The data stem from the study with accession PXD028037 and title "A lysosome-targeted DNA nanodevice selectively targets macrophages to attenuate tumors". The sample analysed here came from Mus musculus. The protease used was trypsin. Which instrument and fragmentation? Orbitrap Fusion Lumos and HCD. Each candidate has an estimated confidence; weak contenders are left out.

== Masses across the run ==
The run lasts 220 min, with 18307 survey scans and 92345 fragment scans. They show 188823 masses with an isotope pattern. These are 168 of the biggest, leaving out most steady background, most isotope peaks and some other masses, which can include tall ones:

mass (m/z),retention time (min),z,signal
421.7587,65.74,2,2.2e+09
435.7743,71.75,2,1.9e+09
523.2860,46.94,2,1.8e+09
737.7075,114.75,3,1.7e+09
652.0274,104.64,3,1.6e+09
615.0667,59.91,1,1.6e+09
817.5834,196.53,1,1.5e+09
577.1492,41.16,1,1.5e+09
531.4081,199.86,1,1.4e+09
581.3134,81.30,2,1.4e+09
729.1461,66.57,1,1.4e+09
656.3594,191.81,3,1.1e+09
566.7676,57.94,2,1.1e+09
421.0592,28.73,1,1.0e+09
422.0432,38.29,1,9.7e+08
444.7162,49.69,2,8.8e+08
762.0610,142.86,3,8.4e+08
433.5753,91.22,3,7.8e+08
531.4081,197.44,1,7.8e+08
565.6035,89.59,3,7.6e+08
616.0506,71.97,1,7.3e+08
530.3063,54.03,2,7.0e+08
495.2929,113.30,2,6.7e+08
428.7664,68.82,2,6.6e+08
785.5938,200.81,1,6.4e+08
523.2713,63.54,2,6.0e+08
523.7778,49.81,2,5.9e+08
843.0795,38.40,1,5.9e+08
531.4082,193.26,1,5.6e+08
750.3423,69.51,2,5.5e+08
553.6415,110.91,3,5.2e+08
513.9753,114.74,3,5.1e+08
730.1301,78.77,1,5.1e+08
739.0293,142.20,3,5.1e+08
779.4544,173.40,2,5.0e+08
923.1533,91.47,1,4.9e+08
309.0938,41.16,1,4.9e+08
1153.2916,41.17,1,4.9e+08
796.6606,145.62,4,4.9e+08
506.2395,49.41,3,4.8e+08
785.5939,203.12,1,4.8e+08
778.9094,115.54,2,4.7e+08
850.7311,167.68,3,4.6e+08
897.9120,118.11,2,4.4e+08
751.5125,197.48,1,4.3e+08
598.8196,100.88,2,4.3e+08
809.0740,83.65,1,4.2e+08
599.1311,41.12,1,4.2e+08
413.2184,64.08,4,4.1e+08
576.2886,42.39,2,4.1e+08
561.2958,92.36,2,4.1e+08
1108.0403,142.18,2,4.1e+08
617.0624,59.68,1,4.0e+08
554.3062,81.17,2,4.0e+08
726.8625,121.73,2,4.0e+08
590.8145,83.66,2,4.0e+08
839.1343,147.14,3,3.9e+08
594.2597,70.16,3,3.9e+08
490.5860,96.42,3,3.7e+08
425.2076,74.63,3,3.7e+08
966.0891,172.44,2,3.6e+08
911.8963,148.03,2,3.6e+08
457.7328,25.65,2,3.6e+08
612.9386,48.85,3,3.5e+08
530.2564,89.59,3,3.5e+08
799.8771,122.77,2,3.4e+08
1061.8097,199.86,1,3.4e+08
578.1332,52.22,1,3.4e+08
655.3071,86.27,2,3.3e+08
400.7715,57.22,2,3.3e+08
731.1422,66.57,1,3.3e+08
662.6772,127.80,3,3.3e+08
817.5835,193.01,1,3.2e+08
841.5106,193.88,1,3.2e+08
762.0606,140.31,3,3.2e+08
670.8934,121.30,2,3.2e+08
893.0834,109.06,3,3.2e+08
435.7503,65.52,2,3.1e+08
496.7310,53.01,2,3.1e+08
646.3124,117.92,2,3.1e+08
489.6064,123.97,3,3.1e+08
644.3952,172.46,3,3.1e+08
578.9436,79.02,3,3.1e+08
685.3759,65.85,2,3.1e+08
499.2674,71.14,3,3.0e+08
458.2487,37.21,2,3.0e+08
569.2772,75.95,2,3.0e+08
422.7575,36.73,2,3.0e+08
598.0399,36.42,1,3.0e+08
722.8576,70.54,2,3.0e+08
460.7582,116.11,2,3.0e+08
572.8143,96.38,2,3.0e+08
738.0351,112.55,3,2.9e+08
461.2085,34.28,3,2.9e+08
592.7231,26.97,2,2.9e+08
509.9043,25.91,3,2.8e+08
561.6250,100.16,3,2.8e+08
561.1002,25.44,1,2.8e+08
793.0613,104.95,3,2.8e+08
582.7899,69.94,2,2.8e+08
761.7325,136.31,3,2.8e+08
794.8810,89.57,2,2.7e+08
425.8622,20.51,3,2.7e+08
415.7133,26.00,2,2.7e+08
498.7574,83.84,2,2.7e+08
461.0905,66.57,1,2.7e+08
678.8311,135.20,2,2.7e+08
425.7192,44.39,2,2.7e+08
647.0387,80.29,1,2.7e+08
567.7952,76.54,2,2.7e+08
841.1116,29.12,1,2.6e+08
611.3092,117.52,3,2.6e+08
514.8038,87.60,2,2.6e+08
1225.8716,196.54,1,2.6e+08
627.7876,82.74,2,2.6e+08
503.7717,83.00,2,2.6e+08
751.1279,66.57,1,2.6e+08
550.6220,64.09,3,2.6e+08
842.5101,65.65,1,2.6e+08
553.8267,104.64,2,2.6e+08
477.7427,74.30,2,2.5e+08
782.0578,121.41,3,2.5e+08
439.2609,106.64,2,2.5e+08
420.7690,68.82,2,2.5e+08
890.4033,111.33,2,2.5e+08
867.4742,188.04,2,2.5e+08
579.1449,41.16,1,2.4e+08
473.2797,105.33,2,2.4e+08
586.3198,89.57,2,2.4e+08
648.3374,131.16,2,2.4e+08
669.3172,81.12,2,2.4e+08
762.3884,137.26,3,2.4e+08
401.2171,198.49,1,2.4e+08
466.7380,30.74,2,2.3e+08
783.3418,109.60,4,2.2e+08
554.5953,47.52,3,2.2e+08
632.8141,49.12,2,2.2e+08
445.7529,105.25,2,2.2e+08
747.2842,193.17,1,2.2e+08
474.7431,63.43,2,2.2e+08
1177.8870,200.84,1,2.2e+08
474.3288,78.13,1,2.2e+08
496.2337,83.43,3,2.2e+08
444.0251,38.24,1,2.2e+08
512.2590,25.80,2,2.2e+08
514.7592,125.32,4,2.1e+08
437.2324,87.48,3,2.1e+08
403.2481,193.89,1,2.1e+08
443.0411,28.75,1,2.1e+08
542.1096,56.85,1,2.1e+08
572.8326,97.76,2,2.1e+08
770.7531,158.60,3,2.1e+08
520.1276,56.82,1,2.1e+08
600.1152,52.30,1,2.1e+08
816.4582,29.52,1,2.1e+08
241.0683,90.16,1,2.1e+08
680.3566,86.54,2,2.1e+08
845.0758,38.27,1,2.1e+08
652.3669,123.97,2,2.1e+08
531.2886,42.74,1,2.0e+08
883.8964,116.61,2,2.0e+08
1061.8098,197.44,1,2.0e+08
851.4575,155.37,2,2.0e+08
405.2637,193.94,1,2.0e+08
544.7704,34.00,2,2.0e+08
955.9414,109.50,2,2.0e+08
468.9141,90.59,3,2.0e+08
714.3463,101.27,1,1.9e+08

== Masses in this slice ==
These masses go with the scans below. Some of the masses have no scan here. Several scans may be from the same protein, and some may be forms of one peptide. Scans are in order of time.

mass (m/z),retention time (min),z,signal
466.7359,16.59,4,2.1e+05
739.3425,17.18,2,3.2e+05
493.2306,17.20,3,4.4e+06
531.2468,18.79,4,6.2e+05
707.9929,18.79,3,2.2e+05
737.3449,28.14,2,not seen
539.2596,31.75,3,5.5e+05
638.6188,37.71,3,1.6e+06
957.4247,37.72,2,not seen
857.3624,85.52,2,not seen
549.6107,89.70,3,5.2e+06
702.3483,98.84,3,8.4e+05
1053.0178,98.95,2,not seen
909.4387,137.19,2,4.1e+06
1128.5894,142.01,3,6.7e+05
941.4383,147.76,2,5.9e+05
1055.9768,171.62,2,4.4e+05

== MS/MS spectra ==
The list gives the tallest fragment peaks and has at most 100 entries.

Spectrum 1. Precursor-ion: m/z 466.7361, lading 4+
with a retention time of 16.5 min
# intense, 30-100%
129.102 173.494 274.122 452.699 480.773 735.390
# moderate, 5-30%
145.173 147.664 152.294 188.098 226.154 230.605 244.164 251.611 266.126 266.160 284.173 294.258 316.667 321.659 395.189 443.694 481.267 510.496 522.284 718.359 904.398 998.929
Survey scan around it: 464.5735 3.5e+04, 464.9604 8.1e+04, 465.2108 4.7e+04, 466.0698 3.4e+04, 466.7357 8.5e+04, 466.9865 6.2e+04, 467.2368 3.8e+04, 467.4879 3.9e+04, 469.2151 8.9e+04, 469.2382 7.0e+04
Peptide call: HGAHGSLEDPKNVTHHK [high, 99%]
Source protein: Ubiquitin-associated domain-containing protein 1 (Ubac1, Q8VDI7)
Annotation: 129.102: y1-H2O, 452.699: b9++, 480.773: y8++, 274.122: b6++, 735.390: y6, 443.694: b9-H2O++, 226.154: internal-PK, 395.189: b8++, 904.398: b9, 321.659: b7-H2O++, 284.173: y2, 522.284: y4, 230.605: b5++, 266.126: b3, 718.359: y6-NH3, 266.160: y2-H2O

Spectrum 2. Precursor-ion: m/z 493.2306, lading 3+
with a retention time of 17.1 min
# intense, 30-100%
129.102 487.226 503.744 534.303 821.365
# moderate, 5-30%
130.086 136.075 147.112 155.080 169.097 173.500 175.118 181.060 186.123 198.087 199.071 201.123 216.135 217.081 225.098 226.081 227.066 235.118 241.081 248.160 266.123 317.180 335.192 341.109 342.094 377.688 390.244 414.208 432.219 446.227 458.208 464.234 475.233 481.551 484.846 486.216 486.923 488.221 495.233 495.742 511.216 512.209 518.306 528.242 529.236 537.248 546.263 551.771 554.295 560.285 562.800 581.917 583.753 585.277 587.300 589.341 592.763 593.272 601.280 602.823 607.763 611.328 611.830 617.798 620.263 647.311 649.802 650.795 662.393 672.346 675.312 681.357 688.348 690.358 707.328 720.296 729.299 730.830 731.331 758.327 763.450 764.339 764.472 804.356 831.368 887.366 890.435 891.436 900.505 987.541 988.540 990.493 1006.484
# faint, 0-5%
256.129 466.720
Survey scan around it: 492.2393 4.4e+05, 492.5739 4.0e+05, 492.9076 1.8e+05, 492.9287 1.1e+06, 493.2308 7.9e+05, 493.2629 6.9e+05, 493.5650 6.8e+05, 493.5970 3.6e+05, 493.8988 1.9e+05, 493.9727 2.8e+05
Peptide call: QDDLGKGGNEESTK [high, 99%]
Source protein: Superoxide dismutase [Cu-Zn] (Sod1, P08228)
Annotation: 129.102: y1-H2O, 821.365: y8, 503.744: y10++, 487.226: prec-H2O+++, 560.285: y11++, 335.192: y3, 147.112: y1, 593.272: y5, 227.066: b2-NH3, 495.233: y10-NH3++, 341.109: b3-H2O, 464.234: y4, 511.216: b5-H2O, 446.227: y4-H2O, 342.094: b3-NH3, 675.312: y13++, 475.233: y9++, 617.798: y12++, 764.339: y7, 130.086: y1-NH3, 248.160: y2, 226.081: b2-H2O, 1006.484: y10, 551.771: y11-NH3++, 317.180: y3-H2O, 707.328: y6, 466.720: y9-NH3++

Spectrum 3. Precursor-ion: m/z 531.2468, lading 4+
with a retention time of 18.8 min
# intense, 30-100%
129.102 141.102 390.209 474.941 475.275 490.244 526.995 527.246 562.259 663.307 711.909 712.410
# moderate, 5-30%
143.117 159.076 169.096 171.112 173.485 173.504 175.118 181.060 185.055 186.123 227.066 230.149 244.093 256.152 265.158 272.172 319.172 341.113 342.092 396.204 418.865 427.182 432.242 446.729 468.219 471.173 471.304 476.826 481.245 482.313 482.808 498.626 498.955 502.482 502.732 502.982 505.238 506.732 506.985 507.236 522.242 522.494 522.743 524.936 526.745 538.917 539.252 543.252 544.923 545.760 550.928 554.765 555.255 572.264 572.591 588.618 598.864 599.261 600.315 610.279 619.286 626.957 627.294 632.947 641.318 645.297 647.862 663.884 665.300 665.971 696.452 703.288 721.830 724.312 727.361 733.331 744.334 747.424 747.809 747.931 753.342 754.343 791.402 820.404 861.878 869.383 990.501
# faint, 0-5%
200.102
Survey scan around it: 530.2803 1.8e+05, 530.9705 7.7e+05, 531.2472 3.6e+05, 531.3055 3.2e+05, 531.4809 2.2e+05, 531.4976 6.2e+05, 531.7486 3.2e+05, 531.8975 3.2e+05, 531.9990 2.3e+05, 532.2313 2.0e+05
Peptide call: QDDLGKGGNEESTKTGN(deam)AGSR [high, 99%]
Source protein: Superoxide dismutase [Cu-Zn] (Sod1, P08228)
Annotation: 390.209: y4, 526.995: prec-NH3++++, 663.307: y7, 527.246: prec-NH3++++ M+1, 490.244: y10++, 562.259: y6, 526.745: prec-H2O++++, 733.331: y15++, 550.928: y17+++, 627.294: y19+++ M+1, 554.765: y11++, 505.238: y5, 396.204: y8++, 545.760: y11-H2O++, 626.957: y19+++, 342.092: b3-NH3, 665.300: y20+++, 319.172: y3, 588.618: y18+++, 175.118: y1, 754.343: b8-NH3, 610.279: y12-H2O++, 227.066: b2-NH3, 341.113: b3-H2O, 791.402: y8, 753.342: b8-H2O, 244.093: b2, 481.245: y10-H2O++, 645.297: y7-H2O, 619.286: y12++, 721.830: b14-NH3++, 446.729: y9++

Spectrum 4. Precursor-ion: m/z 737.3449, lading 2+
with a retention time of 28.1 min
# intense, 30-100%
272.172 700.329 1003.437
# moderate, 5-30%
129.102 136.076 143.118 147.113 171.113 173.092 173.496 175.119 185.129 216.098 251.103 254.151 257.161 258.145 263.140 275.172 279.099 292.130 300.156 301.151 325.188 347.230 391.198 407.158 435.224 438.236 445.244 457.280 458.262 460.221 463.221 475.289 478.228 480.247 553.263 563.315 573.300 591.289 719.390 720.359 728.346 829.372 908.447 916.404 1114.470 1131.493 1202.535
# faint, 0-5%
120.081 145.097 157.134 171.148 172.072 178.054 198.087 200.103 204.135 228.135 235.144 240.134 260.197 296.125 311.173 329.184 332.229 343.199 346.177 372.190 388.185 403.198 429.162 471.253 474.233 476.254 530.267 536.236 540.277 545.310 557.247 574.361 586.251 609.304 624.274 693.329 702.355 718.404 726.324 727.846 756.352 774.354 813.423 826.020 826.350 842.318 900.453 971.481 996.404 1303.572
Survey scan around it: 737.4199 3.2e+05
Peptide call: AVTAQSSEPSEDPR [high, 99%]
Source protein: Kinase (Itpkb, B2RXC2)
Annotation: 272.172: y2, 700.329: y6, 1003.437: y9, 916.404: y8, 171.113: b2, 1131.493: y10, 325.188: b4-H2O, 254.151: b3-H2O, 143.118: a2, 301.151: internal-TAQ, 829.372: y7, 728.346: prec-H2O++, 175.119: y1, 1202.535: b12, 1114.470: y10-NH3, 429.162: internal-PSED, 343.199: b4, 1303.572: y12, 586.251: y5-NH3, 774.354: b8, 471.253: b5, 557.247: y10-H2O++, 540.277: b6-H2O, 756.352: b8-H2O, 388.185: internal-TAQS

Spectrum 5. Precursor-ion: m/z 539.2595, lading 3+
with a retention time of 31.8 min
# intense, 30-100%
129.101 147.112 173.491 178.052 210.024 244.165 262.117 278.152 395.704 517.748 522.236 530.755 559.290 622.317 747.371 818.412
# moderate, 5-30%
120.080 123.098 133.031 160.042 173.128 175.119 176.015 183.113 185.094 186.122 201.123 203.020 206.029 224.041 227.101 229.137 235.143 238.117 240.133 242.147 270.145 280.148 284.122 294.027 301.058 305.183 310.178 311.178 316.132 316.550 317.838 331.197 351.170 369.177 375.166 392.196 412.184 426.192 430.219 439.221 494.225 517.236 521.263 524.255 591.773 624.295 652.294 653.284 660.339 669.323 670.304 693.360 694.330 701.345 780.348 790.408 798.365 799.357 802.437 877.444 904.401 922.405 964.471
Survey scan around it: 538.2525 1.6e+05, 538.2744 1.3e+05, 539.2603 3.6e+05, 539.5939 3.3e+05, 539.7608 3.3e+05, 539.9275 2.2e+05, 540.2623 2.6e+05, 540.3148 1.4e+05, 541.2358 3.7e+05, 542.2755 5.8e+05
Peptide call: EKEPGEQASTPMSPK [high, 99%]
Source protein: Huntingtin (Htt, P42859)
Annotation: 559.290: y5, 747.371: y7, 818.412: y8, 244.165: y2, 129.101: y1-H2O, 147.112: y1, 780.348: b7-H2O, 280.148: y5++, 331.197: y3, 652.294: b6-H2O, 660.339: y6, 240.133: b2-H2O, 412.184: internal-PGEQ, 316.132: internal-PMS, 798.365: b7, 653.284: b6-NH3, 670.304: b6, 369.177: b3-H2O, 284.122: internal-EPG, 426.192: b8-H2O++, 185.094: b3-H2O++

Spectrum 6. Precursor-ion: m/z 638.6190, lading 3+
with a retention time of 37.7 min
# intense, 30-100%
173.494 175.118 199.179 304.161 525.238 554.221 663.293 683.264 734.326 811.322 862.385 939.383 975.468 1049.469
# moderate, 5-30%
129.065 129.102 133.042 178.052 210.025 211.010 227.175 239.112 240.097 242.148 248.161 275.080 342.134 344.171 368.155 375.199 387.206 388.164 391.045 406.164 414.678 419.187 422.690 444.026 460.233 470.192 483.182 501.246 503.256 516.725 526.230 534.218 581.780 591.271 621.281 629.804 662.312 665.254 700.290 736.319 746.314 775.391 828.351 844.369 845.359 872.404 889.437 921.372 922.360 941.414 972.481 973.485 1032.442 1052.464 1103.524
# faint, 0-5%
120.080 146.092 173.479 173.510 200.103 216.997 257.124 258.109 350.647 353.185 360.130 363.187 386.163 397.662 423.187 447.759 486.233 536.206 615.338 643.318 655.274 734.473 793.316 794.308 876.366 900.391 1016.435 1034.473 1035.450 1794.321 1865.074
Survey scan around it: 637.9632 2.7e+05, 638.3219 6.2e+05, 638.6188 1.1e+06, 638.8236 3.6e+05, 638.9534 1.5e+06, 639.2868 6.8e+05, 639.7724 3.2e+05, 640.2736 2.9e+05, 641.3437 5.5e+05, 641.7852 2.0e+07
Peptide call: THEDAEQQLQAC(cam)QAER [high, 99%]
Source protein: B-cell differentiation antigen CD72 (Cd72, P21855)
Annotation: 862.385: y7, 734.326: y6, 304.161: y2, 683.264: b6, 939.383: b8, 663.293: y5, 554.221: b5, 975.468: y8, 811.322: b7, 175.118: y1, 845.359: y7-NH3, 470.192: b8++, 239.112: b2, 503.256: y4, 406.164: b7++, 375.199: y3, 422.690: y7-H2O++, 240.097: internal-EQ-H2O, 133.042: C(cam) immonium, 342.134: b6++, 368.155: b3, 922.360: b8-NH3, 242.148: internal-QL, 483.182: b4, 1052.464: b9, 665.254: b6-H2O, 1103.524: y9, 844.369: y7-H2O, 921.372: b8-H2O, 360.130: internal-QAC(cam), 423.187: y7-NH3++, 486.233: y4-NH3, 257.124: internal-QQ, 793.316: b7-H2O, 536.206: b5-H2O, 258.109: internal-EQ, 1035.450: b9-NH3, 200.103: internal-QA

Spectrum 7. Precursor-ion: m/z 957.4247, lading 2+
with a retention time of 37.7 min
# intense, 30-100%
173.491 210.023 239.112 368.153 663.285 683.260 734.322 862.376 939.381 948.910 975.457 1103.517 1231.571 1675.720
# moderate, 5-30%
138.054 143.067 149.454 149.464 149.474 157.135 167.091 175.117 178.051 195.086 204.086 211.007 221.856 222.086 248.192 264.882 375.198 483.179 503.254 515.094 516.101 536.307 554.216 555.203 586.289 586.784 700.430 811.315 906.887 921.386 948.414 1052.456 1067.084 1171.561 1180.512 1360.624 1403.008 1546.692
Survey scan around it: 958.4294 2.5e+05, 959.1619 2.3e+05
The same neutral mass as scan 6, in a different charge state and at about the same time. Shared peaks include scan 6's y1, y3, y4, y5, y6, y7, y8 and y9.
Peptide call: THEDAEQQLQAC(cam)QAER [high, 99%]
Source protein: B-cell differentiation antigen CD72 (Cd72, P21855)
Annotation: 239.112: b2, 948.910: prec-NH3++, 862.376: y7, 734.322: y6, 939.381: b8, 975.457: y8, 368.153: b3, 1231.571: y10, 1103.517: y9, 1675.720: y14, 683.260: b6, 663.285: y5, 906.887: y15++, 483.179: b4, 811.315: b7, 1546.692: y13, 554.216: b5, 948.414: prec-H2O++, 1052.456: b9, 175.117: y1, 1180.512: b10, 1360.624: y11, 503.254: y4, 375.198: y3

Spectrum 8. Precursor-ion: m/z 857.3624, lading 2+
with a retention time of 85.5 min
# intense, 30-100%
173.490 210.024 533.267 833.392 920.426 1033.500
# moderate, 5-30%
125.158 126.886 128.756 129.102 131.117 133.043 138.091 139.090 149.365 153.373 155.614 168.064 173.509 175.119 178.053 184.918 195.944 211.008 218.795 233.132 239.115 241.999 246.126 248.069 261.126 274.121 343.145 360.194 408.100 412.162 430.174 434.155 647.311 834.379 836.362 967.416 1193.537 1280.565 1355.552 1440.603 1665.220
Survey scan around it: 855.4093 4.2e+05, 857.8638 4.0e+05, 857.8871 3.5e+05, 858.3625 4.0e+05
Peptide call: LC(cam)C(cam)SC(cam)ISWNPSSSR [high, 99%]
Source protein: Nucleoporin SEH1 (Seh1l, Q8R2U0)
Annotation: 920.426: y8, 533.267: y5, 833.392: y7, 1033.500: y9, 647.311: y6, 274.121: b2, 1440.603: y12, 1193.537: y10, 175.119: y1, 1280.565: y11, 133.043: C(cam) immonium, 434.155: b3, 246.126: a2, 408.100: internal-C(cam)C(cam)S, 248.069: internal-C(cam)S

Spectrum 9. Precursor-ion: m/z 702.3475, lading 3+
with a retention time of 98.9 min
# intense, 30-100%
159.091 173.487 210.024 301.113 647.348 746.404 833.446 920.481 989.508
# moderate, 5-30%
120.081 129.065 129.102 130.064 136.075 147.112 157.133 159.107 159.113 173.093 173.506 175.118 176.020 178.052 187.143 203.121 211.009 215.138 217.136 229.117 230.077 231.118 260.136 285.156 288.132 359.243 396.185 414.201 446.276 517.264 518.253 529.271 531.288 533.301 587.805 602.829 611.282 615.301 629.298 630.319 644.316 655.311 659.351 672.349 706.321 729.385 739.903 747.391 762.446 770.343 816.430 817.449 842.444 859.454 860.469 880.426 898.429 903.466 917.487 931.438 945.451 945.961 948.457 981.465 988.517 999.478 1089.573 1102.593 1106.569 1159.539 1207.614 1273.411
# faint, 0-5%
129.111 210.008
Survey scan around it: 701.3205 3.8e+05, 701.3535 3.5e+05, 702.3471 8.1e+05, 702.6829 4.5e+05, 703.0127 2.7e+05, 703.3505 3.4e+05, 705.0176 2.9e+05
Peptide call: AGVGSEQPTATWSSVNSSALR [high, 99%]
Source protein: B-cell differentiation antigen CD72 (Cd72, P21855)
Annotation: 647.348: y6, 159.091: W immonium, 920.481: y9, 833.446: y8, 746.404: y7, 533.301: y5, 999.478: b11, 629.298: b7, 981.465: b11-H2O, 898.429: b10, 630.319: y6-NH3, 729.385: y7-NH3, 175.118: y1, 611.282: b7-H2O, 903.466: y9-NH3, 1106.569: y10, 880.426: b10-H2O, 446.276: y4, 285.156: b4, 359.243: y3, 1207.614: y11, 816.430: y8-NH3, 288.132: internal-TW, 129.065: b2, 173.093: internal-TA
Apparently also in the isolation window: DNALELSQLENR/2 at m/z 701.35, with 230.077: b2, 301.113: b3, 414.201: b4, 531.288: y4, 659.351: y5

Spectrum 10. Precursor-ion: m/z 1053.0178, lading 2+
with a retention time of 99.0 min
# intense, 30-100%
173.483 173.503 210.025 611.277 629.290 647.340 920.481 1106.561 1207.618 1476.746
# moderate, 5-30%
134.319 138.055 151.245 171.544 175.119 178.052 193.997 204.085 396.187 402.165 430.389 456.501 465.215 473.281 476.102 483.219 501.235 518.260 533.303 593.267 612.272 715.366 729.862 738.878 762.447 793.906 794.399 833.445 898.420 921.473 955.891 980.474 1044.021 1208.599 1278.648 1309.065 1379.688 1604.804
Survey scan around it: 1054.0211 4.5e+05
The same neutral mass as scan 9, at another charge and at about the same time. The peaks in common include that scan's b10, y1, y5, y6, y8, y9, y10 and y11.
Peptide call: AGVGSEQPTATWSSVNSSALR [high, 99%]
Source protein: B-cell differentiation antigen CD72 (Cd72, P21855)
Annotation: 1476.746: y14, 920.481: y9, 1106.561: y10, 1207.618: y11, 629.290: b7, 611.277: b7-H2O, 647.340: y6, 738.878: y14++, 483.219: b6-H2O, 794.399: y15-NH3++, 833.445: y8, 533.303: y5, 1278.648: y12, 1379.688: y13, 1604.804: y15, 1044.021: prec-H2O++, 175.119: y1, 980.474: y19-NH3++, 501.235: b6, 402.165: internal-GSEQ, 793.906: y15-H2O++, 729.862: y14-H2O++, 898.420: b10

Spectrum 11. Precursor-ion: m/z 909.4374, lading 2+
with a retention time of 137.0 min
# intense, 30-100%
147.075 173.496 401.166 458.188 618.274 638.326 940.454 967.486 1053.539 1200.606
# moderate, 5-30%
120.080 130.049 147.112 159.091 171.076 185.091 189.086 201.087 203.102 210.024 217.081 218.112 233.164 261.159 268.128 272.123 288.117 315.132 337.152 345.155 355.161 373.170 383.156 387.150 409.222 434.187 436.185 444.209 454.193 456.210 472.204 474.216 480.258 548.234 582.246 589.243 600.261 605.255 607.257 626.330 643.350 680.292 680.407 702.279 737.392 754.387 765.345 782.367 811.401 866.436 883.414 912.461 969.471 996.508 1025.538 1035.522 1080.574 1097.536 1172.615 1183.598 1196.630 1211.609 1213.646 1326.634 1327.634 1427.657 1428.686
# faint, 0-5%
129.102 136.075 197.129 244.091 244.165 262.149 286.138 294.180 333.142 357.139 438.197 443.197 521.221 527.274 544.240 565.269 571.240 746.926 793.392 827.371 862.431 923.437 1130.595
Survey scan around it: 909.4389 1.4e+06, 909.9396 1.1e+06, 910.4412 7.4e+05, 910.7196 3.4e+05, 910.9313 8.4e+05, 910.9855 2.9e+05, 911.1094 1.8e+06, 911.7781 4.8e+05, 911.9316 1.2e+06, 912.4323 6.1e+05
Peptide call: STTTTDMITEVGTAFSR [high, 99%]
Source protein: ATP-dependent (S)-NAD(P)H-hydrate dehydratase (Naxd, Q9CZ42)
Annotation: 967.486: y9, 638.326: y6, 1080.574: y10, 737.392: y7, 866.436: y8, 120.080: F immonium, 268.128: internal-EVG-H2O, 1327.634: y12 M+1, 1211.609: y11, 272.123: b3-H2O, 1326.634: y12, 373.170: b4-H2O, 474.216: b5-H2O, 171.076: b2-H2O, 409.222: y3, 189.086: b2, 589.243: b6-H2O, 480.258: y4, 607.257: b6, 286.138: internal-EVG, 262.149: y2

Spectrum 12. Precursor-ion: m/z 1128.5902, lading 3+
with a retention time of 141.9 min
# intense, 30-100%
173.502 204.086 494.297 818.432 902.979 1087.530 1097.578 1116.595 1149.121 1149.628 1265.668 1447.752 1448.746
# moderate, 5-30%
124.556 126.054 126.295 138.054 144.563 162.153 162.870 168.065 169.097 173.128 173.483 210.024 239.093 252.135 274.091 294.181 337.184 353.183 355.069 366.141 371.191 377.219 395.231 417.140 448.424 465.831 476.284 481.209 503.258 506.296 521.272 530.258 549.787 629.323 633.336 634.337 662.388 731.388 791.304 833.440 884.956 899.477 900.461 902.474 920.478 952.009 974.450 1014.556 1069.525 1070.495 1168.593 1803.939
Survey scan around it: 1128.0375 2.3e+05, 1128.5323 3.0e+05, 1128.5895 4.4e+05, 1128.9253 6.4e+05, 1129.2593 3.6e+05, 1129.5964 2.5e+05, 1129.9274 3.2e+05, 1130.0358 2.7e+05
Peptide call: VSSQQVSEELPPVTVPAPATTPAPTPAPASMAVR [fairly high, 90%]
Source protein: SH3 domain-binding protein 1 (Sh3bp1, P55194)
Annotation: 1265.668: y13, 1149.628: y24++ M+1, 1149.121: y24++, 818.432: y17++, 902.979: y19++ M+1, 1097.578: y11, 1087.530: b10, 494.297: internal-PPVTV, 902.474: y19++, 974.450: b9, 899.477: y9, 1803.939: y19, 629.323: b6, 731.388: y7, 294.181: internal-PPV, 1070.495: b10-NH3, 952.009: y20++, 169.097: b2-H2O, 395.231: internal-PPVT, 634.337: y6, 1069.525: b10-H2O, 530.258: b5, 633.336: y13++, 371.191: internal-PATT

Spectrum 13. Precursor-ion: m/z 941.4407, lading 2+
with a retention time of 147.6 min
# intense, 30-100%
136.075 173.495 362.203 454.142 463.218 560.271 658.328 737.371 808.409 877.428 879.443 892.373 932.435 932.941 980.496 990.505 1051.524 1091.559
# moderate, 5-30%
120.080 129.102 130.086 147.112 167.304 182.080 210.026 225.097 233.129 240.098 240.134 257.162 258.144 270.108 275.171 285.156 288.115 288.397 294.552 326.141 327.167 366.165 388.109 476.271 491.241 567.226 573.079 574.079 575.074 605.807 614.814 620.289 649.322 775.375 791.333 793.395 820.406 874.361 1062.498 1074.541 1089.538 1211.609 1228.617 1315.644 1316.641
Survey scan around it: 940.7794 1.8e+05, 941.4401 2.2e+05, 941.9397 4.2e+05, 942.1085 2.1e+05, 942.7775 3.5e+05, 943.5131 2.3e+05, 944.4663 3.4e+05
Peptide call: C(pyrocam)FYISHTLGSLEESQK [medium, 70%]; or something unlisted [very low, 30%]
Source protein: B-cell differentiation antigen CD72 (Cd72, P21855), if the peptide is right
Annotation: 136.075: Y immonium, 990.505: y9, 877.428: y8, 1091.559: y10, 362.203: y3, 932.941: prec-H2O++ M+1, 892.373: b7, 454.142: b3, 932.435: prec-H2O++, 658.328: y12++, 614.814: y11++, 258.144: y2-NH3, 120.080: F immonium, 129.102: y1-H2O, 147.112: y1, 620.289: y5, 491.241: y4, 1316.641: y12 M+1, 874.361: b7-H2O, 130.086: y1-NH3, 1228.617: y11, 820.406: y7, 1315.644: y12, 649.322: y12-H2O++, 605.807: y11-H2O++, 275.171: y2, 225.097: internal-SH, 1074.541: y10-NH3, 257.162: y2-H2O, 567.226: b4

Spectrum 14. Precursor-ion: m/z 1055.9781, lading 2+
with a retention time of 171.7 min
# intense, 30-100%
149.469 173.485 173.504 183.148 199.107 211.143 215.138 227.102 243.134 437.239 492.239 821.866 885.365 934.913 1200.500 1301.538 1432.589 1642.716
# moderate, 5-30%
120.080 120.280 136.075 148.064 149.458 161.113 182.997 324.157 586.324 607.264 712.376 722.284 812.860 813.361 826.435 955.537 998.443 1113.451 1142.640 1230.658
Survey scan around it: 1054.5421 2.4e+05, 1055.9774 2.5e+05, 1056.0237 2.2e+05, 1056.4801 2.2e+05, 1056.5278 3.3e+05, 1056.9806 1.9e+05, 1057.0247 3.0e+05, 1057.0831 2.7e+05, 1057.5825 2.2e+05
Peptide call: ELPEPLMTSDLYDDWMR [high, 99%]
Source protein: SH3 domain-binding protein 1 (Sh3bp1, P55194)
Annotation: 821.866: y13++, 227.102: internal-PE, 1301.538: y10, 1432.589: y11, 1642.716: y13, 211.143: internal-LP, 199.107: internal-PE-CO, 492.239: y3, 183.148: internal-LP-CO, 934.913: y15++, 1200.500: y9, 215.138: a2, 437.239: internal-LPEP, 885.365: y6, 243.134: b2, 1113.451: y8, 998.443: y7, 813.361: y13-NH3++, 607.264: y4, 722.284: y5, 324.157: internal-PEP, 812.860: y13-H2O++, 136.075: Y immonium

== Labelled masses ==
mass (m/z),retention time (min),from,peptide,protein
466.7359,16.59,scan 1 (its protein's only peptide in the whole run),HGAHGSLEDPKNVTHHK,Ubac1 (rests on one peptide)
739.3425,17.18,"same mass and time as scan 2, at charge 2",QDDLGKGGNEESTK,Sod1
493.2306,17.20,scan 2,QDDLGKGGNEESTK,Sod1
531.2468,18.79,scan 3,QDDLGKGGNEESTKTGN(deam)AGSR,Sod1
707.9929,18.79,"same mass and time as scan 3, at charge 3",QDDLGKGGNEESTKTGN(deam)AGSR,Sod1
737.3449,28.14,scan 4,AVTAQSSEPSEDPR,Itpkb
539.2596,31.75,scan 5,EKEPGEQASTPMSPK,Htt
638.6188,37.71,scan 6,THEDAEQQLQAC(cam)QAER,Cd72
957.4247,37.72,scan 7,THEDAEQQLQAC(cam)QAER,Cd72
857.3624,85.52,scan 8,LC(cam)C(cam)SC(cam)ISWNPSSSR,Seh1l
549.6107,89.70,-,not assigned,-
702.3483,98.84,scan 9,AGVGSEQPTATWSSVNSSALR,Cd72
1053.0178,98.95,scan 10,AGVGSEQPTATWSSVNSSALR,Cd72
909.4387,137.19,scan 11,STTTTDMITEVGTAFSR,Naxd
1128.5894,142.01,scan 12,VSSQQVSEELPPVTVPAPATTPAPTPAPASMAVR,Sh3bp1
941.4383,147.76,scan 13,C(pyrocam)FYISHTLGSLEESQK (uncertain),"Cd72, if the peptide is right"
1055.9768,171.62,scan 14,ELPEPLMTSDLYDDWMR,Sh3bp1

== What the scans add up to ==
- Scans 2 and 3: 2 peptides of Superoxide dismutase [Cu-Zn] (Sod1, P08228). These scans cover residues 124-144 of its 154 residues.
- Scans 6, 7, 9 and 10: 2 peptides of B-cell differentiation antigen CD72 (Cd72, P21855). These scans cover residues 63-83 and 177-192 of its 354 residues. Scan 13 may belong here too.
- Scans 12 and 14: 2 peptides of SH3 domain-binding protein 1 (Sh3bp1, P55194). These scans cover residues 354-370 and 490-523 of its 680 residues.